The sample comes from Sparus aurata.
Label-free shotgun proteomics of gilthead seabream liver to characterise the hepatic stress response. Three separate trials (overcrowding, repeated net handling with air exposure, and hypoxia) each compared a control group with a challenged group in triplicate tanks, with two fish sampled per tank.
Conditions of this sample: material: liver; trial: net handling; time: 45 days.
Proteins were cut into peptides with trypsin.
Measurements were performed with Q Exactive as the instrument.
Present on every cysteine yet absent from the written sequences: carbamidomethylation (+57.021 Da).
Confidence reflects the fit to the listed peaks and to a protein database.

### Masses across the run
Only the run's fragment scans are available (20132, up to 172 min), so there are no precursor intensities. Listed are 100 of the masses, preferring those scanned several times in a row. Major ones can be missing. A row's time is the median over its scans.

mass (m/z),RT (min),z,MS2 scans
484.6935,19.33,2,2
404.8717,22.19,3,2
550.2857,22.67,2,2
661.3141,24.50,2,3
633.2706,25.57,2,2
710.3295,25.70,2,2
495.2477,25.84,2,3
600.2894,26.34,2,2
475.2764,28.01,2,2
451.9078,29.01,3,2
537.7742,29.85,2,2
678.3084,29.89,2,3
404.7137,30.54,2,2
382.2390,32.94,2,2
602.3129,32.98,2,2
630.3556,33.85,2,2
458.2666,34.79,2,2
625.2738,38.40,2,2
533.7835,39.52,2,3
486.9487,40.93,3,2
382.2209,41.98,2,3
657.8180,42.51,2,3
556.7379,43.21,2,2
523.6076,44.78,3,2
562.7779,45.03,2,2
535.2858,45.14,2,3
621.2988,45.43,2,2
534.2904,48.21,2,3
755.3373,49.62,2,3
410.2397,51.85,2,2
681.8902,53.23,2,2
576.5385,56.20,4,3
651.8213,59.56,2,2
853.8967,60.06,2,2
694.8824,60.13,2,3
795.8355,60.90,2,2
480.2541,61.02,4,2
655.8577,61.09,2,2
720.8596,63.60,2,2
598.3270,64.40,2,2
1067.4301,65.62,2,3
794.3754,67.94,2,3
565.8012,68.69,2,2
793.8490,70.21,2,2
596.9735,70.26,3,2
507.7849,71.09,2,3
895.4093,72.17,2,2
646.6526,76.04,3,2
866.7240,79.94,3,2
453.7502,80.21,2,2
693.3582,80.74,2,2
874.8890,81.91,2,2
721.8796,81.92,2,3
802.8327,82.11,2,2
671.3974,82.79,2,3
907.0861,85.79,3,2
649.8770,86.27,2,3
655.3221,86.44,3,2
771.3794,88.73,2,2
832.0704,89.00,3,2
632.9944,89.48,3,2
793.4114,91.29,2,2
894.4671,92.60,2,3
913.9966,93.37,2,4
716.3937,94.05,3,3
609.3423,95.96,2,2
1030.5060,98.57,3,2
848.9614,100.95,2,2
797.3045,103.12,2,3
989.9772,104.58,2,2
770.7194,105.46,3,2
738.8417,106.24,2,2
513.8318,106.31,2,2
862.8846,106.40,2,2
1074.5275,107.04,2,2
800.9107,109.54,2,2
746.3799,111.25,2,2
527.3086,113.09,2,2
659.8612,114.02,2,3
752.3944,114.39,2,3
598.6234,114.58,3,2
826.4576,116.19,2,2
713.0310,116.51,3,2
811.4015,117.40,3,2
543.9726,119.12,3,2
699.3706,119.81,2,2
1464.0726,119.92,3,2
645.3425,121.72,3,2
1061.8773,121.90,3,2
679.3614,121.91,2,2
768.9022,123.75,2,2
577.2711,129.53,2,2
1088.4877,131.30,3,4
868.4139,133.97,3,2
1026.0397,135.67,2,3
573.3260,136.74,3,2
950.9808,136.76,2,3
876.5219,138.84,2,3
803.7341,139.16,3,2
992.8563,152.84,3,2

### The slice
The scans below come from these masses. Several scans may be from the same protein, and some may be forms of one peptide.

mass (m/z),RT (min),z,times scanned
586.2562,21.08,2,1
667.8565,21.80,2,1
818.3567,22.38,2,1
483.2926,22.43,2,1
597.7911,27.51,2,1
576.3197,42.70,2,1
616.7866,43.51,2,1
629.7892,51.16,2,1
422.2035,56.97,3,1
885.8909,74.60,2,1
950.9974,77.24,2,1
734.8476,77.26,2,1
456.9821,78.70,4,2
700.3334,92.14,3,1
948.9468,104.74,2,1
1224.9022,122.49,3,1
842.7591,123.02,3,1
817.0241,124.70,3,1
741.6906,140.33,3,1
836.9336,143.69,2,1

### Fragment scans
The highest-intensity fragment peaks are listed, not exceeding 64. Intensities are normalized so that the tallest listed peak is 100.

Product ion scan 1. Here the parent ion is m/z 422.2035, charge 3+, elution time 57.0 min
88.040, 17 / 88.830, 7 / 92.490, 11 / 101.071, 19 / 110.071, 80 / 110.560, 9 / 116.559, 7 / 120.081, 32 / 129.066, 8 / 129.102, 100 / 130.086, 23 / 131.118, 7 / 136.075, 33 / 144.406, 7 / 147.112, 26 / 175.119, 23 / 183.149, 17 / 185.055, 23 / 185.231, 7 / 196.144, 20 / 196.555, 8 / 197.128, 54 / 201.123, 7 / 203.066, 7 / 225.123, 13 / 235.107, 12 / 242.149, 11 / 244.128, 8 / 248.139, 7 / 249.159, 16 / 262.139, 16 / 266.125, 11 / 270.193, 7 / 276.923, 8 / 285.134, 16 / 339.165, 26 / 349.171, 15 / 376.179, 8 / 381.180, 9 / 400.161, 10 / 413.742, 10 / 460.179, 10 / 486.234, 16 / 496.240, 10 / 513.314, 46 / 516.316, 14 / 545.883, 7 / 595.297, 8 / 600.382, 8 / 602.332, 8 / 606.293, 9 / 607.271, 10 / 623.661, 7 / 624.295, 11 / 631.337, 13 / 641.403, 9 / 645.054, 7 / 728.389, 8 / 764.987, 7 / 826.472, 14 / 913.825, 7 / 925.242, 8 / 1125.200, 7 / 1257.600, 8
Call: QLDFHQFSDK (99%)
Ion assignments: 147.112 y1; 262.139 y2; 349.171 y3; 496.240 y4; 624.295 y5; 381.180 y6^2; 242.149 b2; 129.102 y1-18; 130.086 y1-17; 244.128 y2-18; 606.293 y5-18; 607.271 y5-17; 225.123 b2-17; 339.165 b3-18; 486.234 b4-18; 376.179 b6-18^2; 101.071 a1; 400.161 internal-DFH; 88.040 immonium D; 110.071 immonium H; 120.081 immonium F

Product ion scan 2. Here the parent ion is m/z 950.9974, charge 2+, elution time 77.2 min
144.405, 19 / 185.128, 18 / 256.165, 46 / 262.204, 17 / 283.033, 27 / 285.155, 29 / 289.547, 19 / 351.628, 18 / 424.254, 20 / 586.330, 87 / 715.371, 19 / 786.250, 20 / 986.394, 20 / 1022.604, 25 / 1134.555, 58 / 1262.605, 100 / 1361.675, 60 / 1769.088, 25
Call: LAAVNAVGAGQFSEPTNVR (90%)
Ion assignments: 586.330 y5; 715.371 y6; 1134.555 y10; 1262.605 y12; 1361.675 y13; 185.128 b2; 256.165 b3; 285.155 internal-AVN

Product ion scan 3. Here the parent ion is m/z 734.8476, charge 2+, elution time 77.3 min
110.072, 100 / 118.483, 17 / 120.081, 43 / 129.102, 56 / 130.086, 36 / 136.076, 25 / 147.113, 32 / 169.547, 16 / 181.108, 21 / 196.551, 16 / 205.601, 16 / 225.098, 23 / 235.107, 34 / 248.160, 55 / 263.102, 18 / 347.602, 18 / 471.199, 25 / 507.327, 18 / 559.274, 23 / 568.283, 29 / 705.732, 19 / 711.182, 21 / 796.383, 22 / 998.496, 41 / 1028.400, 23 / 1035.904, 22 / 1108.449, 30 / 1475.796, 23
Call: DFAHSSFQMGLTK (99%)
Ion assignments: 147.113 y1; 248.160 y2; 998.496 y9; 568.283 y10^2; 263.102 b2; 471.199 b4; 1108.449 b10; 129.102 y1-18; 130.086 y1-17; 559.274 y10-18^2; 235.107 a2; 225.098 internal-HS; 110.072 immonium H; 120.081 immonium F

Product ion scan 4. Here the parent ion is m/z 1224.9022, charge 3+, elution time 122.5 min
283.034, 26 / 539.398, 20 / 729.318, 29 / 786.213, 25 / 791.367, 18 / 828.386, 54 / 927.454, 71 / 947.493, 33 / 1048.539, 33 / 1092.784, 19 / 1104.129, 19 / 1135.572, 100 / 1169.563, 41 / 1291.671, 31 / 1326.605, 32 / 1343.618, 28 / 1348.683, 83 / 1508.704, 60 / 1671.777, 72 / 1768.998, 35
Call: HLSFDEVVNQSSPSNCTVYCGGVSTGLTEQLMR (90%)
Ion assignments: 947.493 y8; 1048.539 y9; 1135.572 y10; 1291.671 y12; 1348.683 y13; 1508.704 y14; 1671.777 y15; 729.318 b6; 828.386 b7; 927.454 b8; 1169.563 b10; 1343.618 b12

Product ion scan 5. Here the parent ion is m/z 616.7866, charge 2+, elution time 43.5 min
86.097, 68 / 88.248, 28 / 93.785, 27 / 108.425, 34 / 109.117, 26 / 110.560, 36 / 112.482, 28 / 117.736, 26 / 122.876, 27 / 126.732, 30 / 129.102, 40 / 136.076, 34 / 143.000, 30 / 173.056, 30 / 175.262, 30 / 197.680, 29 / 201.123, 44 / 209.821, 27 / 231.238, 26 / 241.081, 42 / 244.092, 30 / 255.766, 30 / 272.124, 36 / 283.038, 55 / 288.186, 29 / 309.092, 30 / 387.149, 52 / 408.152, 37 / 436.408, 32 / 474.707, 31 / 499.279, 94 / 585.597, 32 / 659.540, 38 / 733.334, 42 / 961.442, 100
Call: DGVDIDEENVK (90%)
Ion assignments: 733.334 y6; 961.442 y8; 173.056 b2; 272.124 b3; 387.149 b4; 129.102 y1-18; 86.097 immonium L/I

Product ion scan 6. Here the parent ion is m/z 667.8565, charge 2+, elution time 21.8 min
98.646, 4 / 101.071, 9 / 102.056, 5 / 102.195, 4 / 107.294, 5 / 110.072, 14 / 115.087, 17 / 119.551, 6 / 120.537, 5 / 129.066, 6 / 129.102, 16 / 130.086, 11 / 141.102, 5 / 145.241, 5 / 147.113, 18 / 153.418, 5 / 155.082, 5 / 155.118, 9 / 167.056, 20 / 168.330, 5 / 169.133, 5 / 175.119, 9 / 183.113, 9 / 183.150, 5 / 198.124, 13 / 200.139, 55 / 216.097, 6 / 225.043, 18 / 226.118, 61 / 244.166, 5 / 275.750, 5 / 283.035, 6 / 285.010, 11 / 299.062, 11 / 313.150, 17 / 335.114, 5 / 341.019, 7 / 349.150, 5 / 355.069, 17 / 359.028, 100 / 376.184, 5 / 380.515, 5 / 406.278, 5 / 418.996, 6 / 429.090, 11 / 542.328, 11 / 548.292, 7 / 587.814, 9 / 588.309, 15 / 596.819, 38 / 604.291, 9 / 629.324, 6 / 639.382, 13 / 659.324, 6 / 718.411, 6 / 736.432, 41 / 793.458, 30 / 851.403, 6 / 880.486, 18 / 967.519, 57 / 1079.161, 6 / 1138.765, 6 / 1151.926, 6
Call: AAPQSSGPPPAAGVK (99%)
Ion assignments: 147.113 y1; 542.328 y6; 639.382 y7; 736.432 y8; 793.458 y9; 880.486 y10; 967.519 y11; 548.292 y12^2; 596.819 y13^2; 129.102 y1-18; 130.086 y1-17; 587.814 y13-18^2; 588.309 y13-17^2; 115.087 a2; 313.150 internal-PQS; 101.071 immonium Q

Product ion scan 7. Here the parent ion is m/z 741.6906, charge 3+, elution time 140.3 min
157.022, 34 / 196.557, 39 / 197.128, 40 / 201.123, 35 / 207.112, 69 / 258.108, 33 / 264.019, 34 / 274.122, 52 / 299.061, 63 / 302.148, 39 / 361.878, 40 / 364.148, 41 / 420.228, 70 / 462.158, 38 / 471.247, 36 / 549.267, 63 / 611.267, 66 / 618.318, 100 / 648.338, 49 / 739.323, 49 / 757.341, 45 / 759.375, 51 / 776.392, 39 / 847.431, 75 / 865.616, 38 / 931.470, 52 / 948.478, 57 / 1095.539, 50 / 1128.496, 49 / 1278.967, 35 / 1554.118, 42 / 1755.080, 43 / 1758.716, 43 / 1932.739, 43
Call: QLEQEEIEEFTAQVECLK (90%)
Ion assignments: 420.228 y3; 549.267 y4; 648.338 y5; 776.392 y6; 847.431 y7; 948.478 y8; 1095.539 y9; 757.341 b6; 1128.496 b9; 759.375 y6-17; 931.470 y8-17; 611.267 b5-17; 739.323 b6-18; 258.108 internal-EQ; 274.122 internal-CL

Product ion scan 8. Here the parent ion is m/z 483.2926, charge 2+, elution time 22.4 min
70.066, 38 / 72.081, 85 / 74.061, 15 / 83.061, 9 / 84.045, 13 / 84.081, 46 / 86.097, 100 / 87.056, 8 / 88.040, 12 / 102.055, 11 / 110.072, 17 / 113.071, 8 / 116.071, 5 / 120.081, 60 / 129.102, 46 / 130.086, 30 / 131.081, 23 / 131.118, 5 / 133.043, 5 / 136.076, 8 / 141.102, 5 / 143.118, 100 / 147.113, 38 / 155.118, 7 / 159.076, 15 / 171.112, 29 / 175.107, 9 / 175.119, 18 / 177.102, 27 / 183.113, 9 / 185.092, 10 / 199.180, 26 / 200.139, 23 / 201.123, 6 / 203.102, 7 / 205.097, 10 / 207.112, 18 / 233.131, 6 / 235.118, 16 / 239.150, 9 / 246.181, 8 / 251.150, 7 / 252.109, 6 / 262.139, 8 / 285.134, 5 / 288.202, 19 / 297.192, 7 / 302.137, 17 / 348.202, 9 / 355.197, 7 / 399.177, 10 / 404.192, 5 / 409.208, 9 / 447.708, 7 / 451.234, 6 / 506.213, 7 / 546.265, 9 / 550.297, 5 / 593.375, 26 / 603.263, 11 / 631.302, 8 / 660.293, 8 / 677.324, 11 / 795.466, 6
Call: AVTTPHIVK (95%)
Ion assignments: 147.113 y1; 246.181 y2; 593.375 y5; 297.192 y5^2; 795.466 y7; 171.112 b2; 129.102 y1-18; 130.086 y1-17; 355.197 b4-18; 143.118 a2; 175.107 internal-TT-28; 183.113 internal-VT-18; 185.092 internal-TT-18; 201.123 internal-VT; 203.102 internal-TT; 235.118 internal-PH; 251.150 internal-HI; 348.202 internal-PHI; 70.066 immonium P; 72.081 immonium V; 74.061 immonium T; 84.081 immonium K-17; 86.097 immonium L/I; 110.072 immonium H

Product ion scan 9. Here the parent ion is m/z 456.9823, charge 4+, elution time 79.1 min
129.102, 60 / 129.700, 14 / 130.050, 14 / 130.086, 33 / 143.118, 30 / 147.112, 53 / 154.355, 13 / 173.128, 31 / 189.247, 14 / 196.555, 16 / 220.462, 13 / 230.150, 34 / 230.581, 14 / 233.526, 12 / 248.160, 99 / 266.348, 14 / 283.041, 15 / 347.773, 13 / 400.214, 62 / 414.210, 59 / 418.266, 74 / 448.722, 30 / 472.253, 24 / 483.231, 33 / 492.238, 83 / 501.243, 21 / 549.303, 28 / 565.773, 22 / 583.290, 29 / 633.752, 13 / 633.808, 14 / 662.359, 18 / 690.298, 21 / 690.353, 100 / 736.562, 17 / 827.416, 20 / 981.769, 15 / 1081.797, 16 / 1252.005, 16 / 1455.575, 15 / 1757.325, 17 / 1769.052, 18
Compared with scan 3, this peptide measures about 356.22 Da heavier. Recurring here: that scan's y1 and y2. Moved by the same mass: scan 3's b4 to 827.416 (b7 here).
Call: SIRDFAHSSFQMGLTK (99%)
Ion assignments: 147.112 y1; 248.160 y2; 418.266 y4; 549.303 y5; 472.253 b4; 690.353 b6; 827.416 b7; 414.210 b7^2; 501.243 b9^2; 129.102 y1-18; 130.086 y1-17; 230.150 y2-18; 448.722 b8-18^2; 492.238 b9-18^2; 565.773 b10-18^2; 173.128 a2; 662.359 a6

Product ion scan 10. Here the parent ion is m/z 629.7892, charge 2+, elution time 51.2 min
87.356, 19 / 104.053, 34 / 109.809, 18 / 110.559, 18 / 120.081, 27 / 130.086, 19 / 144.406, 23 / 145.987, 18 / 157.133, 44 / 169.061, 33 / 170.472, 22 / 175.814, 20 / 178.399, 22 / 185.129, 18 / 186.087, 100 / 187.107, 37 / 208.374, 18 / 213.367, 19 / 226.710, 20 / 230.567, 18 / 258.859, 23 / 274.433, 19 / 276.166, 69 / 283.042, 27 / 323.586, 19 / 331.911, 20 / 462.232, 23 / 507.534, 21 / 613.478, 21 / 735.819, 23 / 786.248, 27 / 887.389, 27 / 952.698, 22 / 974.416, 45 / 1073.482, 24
Call: GQECRSHTQR (60%)
Ion assignments: 1073.482 y8; 186.087 b2; 169.061 b2-17

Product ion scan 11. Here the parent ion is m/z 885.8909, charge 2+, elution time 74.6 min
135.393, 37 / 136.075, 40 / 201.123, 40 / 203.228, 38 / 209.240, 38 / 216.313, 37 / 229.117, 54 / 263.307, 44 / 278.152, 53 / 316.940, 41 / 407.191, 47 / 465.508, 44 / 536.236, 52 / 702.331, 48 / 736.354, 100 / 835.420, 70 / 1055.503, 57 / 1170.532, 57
Call: IDEDQDGYVTVEEMK (99%)
Ion assignments: 278.152 y2; 407.191 y3; 536.236 y4; 736.354 y6; 835.420 y7; 1055.503 y9; 1170.532 y10; 229.117 b2; 201.123 a2; 136.075 immonium Y

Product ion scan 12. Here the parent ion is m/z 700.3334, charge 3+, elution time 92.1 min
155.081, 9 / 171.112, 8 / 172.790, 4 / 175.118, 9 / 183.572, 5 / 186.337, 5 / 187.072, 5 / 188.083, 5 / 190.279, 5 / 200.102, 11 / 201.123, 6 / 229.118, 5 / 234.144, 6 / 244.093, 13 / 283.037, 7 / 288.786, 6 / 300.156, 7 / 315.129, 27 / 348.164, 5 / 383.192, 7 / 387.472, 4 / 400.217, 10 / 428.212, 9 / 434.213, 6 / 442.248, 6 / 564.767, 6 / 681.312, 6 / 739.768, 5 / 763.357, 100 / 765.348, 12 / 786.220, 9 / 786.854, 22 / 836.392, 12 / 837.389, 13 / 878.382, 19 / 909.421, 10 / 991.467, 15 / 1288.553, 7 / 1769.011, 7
Call: AGADIVGINCHLDPMTCVR (99%)
Ion assignments: 175.118 y1; 434.213 y3; 763.357 y6; 878.382 y7; 991.467 y8; 564.767 y9^2; 1288.553 y10; 786.854 y13^2; 836.392 y14^2; 200.102 b3; 315.129 b4; 428.212 b5; 400.217 a5; 171.112 internal-GI; 187.072 internal-AD; 201.123 internal-DI-28; 229.118 internal-DI; 244.093 internal-GAD; 300.156 internal-ADI

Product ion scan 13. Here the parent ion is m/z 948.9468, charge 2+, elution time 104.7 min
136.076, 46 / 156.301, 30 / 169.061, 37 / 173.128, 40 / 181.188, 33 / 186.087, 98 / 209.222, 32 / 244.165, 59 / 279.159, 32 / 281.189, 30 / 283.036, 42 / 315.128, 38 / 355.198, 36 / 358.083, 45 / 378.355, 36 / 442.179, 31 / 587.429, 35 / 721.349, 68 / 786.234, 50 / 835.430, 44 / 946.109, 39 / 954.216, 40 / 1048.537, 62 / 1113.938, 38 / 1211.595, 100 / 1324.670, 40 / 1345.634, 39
Call: GQEEELYVDIGAYGEPK (90%)
Ion assignments: 244.165 y2; 721.349 y7; 1048.537 y10; 1211.595 y11; 1324.670 y12; 186.087 b2; 315.128 b3; 355.198 y3-18; 169.061 b2-17; 136.076 immonium Y

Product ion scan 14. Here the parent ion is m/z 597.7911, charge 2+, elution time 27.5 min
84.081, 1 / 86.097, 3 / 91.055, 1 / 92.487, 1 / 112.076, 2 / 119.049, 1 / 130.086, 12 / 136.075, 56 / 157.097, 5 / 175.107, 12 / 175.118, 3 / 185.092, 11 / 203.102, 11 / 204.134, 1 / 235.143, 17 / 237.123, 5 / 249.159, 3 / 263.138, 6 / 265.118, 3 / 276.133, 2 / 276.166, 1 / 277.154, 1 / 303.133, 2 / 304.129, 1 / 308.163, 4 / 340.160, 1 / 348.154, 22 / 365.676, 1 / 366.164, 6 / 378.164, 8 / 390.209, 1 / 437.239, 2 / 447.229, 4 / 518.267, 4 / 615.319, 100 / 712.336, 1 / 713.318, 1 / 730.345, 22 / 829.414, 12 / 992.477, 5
Call: TTYVDPAGNTR (99%)
Ion assignments: 175.118 y1; 276.166 y2; 390.209 y3; 447.229 y4; 518.267 y5; 615.319 y6; 308.163 y6^2; 730.345 y7; 365.676 y7^2; 829.414 y8; 992.477 y9; 203.102 b2; 366.164 b3; 712.336 y7-18; 713.318 y7-17; 185.092 b2-18; 348.154 b3-18; 175.107 a2; 235.143 internal-YV-28; 237.123 internal-TY-28; 263.138 internal-YV; 265.118 internal-TY; 340.160 internal-PAGN; 378.164 internal-YVD; 136.075 immonium Y

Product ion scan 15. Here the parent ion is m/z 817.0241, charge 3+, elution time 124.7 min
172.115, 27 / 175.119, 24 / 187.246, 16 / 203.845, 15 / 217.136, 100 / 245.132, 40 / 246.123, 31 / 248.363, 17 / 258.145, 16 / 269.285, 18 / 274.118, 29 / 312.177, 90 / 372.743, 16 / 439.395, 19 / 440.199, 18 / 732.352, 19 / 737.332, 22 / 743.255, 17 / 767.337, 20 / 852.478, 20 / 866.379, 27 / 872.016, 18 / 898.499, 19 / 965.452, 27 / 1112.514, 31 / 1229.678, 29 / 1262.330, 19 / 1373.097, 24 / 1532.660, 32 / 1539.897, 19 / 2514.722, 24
Call: MIVDTAGNDPYCFVEFYDHR (90%)
Ion assignments: 175.119 y1; 312.177 y2; 737.332 y5; 866.379 y6; 965.452 y7; 1112.514 y8; 1532.660 y11; 245.132 b2; 217.136 a2

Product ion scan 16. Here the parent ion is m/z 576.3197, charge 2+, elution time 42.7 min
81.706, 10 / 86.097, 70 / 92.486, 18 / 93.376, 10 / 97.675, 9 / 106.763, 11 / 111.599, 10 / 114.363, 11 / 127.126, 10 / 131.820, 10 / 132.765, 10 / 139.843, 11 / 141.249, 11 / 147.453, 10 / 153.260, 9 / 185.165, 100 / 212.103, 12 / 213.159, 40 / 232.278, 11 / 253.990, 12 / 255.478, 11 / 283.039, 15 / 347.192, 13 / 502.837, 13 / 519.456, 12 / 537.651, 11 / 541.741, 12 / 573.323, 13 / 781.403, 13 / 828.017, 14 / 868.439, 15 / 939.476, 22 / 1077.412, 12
Call: LVASAYTVAEK (90%)
Ion assignments: 347.192 y3; 781.403 y7; 868.439 y8; 939.476 y9; 213.159 b2; 185.165 a2; 86.097 immonium L/I

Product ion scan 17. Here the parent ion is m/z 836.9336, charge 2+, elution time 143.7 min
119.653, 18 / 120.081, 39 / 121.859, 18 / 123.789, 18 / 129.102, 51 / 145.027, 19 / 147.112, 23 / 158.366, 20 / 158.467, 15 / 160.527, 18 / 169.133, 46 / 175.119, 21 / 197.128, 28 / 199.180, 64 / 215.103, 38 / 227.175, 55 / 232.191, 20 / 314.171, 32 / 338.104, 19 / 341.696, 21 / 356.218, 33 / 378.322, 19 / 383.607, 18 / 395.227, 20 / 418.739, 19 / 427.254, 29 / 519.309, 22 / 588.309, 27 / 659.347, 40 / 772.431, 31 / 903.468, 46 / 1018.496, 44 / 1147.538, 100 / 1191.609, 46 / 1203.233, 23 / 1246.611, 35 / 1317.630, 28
Call: LLEAVEDMLANDIAR (99%)
Ion assignments: 175.119 y1; 588.309 y5; 659.347 y6; 772.431 y7; 903.468 y8; 1018.496 y9; 1147.538 y10; 1246.611 y11; 227.175 b2; 356.218 b3; 427.254 b4; 199.180 a2; 314.171 internal-LEA

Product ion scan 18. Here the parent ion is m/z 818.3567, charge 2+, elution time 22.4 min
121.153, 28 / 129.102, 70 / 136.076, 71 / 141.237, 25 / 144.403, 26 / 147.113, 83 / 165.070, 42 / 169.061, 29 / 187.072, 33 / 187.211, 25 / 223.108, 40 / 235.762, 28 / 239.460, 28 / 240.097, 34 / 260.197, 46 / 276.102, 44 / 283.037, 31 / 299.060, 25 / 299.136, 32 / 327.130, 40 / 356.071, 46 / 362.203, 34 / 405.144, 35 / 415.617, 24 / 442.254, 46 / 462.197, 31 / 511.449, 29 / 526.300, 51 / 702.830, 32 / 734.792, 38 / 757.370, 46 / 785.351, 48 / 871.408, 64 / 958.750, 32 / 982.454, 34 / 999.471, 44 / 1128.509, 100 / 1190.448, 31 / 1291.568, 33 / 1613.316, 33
Call: EGASYEQNCAHELK (99%)
Ion assignments: 147.113 y1; 260.197 y2; 526.300 y4; 757.370 y6; 871.408 y7; 999.471 y8; 1128.509 y9; 1291.568 y10; 187.072 b2; 129.102 y1-18; 982.454 y8-17; 169.061 b2-18; 240.097 b3-18; 327.130 b4-18; 136.076 immonium Y

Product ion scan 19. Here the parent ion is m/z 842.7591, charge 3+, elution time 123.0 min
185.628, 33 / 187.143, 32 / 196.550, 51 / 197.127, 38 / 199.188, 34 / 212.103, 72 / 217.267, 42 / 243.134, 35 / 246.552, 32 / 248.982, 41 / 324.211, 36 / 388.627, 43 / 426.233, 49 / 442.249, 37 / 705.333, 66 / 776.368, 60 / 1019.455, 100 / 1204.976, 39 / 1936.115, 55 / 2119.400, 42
Call: LEISGNVPNITGAQINEAACDLAR (60%)
Ion assignments: 705.333 y6; 776.368 y7; 1019.455 y9; 243.134 b2; 426.233 internal-PNIT

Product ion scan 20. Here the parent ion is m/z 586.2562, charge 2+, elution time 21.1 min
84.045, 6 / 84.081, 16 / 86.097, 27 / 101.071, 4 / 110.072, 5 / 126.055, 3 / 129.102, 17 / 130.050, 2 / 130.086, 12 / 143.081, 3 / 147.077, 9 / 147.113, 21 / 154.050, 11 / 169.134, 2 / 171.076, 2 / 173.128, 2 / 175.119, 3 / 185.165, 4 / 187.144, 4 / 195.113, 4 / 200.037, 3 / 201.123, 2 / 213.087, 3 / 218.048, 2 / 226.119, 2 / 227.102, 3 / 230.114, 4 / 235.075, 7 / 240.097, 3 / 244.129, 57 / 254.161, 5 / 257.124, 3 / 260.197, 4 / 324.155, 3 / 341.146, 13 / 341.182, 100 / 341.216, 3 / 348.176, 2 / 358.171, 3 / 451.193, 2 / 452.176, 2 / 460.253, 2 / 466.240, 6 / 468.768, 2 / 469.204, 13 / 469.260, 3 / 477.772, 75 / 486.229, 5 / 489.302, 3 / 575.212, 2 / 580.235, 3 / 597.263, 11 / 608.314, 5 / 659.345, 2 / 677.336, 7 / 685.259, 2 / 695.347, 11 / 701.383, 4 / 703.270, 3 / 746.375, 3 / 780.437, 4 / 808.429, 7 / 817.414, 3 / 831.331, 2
Call: SM[Oxidation]PDQQQPPQ (99%)
Ion assignments: 147.077 y1; 244.129 y2; 341.182 y3; 235.075 b2; 575.212 b5; 703.270 b6; 831.331 b7; 130.050 y1-17; 226.119 y2-18; 227.102 y2-17; 324.155 y3-17; 171.076 b2-64; 685.259 b6-18; 341.146 internal-PDQ; 469.204 internal-PDQQ; 597.263 internal-PDQQQ; 84.045 immonium Q-17; 101.071 immonium Q

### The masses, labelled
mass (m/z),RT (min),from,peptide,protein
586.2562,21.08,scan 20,SM[Oxidation]PDQQQPPQ,RPL30
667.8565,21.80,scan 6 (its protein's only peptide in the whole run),AAPQSSGPPPAAGVK,SF3A2 (rests on one peptide)
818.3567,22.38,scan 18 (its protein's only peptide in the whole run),EGASYEQNCAHELK,NDUFB10 (rests on one peptide)
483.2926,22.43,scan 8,AVTTPHIVK,NUDT5
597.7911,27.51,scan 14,TTYVDPAGNTR,NUDT5
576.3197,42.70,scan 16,LVASAYTVAEK,BPNT1
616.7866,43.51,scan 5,DGVDIDEENVK,ncam3
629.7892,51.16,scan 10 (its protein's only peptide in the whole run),GQECRSHTQR (uncertain),"SORT1, if the peptide is right (rests on one peptide)"
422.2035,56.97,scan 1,QLDFHQFSDK,"Cytochrome P450, family 7, subfamily B, polypeptide 1 (A0A671TYR5)"
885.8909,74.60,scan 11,IDEDQDGYVTVEEMK,calub
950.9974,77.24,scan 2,LAAVNAVGAGQFSEPTNVR,ncam3
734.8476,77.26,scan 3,DFAHSSFQMGLTK,IDH1
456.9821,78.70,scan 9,SIRDFAHSSFQMGLTK,IDH1
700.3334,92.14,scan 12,AGADIVGINCHLDPMTCVR,a variant or close relative of Betaine--homocysteine S-methyltransferase 1-like (A0A671UZA2)
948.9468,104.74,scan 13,GQEEELYVDIGAYGEPK,DHCR24
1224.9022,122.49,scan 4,HLSFDEVVNQSSPSNCTVYCGGVSTGLTEQLMR,tia1
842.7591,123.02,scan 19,LEISGNVPNITGAQINEAACDLAR (uncertain),"a variant or close relative of Betaine--homocysteine S-methyltransferase 1-like (A0A671UZA2), if the peptide is right"
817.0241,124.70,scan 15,MIVDTAGNDPYCFVEFYDHR,tia1
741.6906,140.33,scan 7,QLEQEEIEEFTAQVECLK,Apolipoprotein M (A0A671U4N2)
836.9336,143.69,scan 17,LLEAVEDMLANDIAR,EHD1

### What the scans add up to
- Scans 2 and 5: 2 peptides of Neural cell adhesion molecule 3 (ncam3, A0A671WMP0). These scans cover residues 57-67 and 458-476 of its 698 residues.
- Scans 3 and 9: 2 peptides of Isocitrate dehydrogenase [NADP] (IDH1, A0A671YFF8). These scans cover residues 193-208 of its 420 residues.
- Scans 4 and 15: 2 peptides of Cytotoxic granule associated RNA binding protein TIA1 (tia1, A0A671XQA6). These scans cover residues 38-57 and 188-220 of its 386 residues.
- Scans 8 and 14: 2 peptides of ADP-sugar pyrophosphatase (NUDT5, A0A671XDM8). These scans cover residues 9-17 and 32-42 of its 215 residues.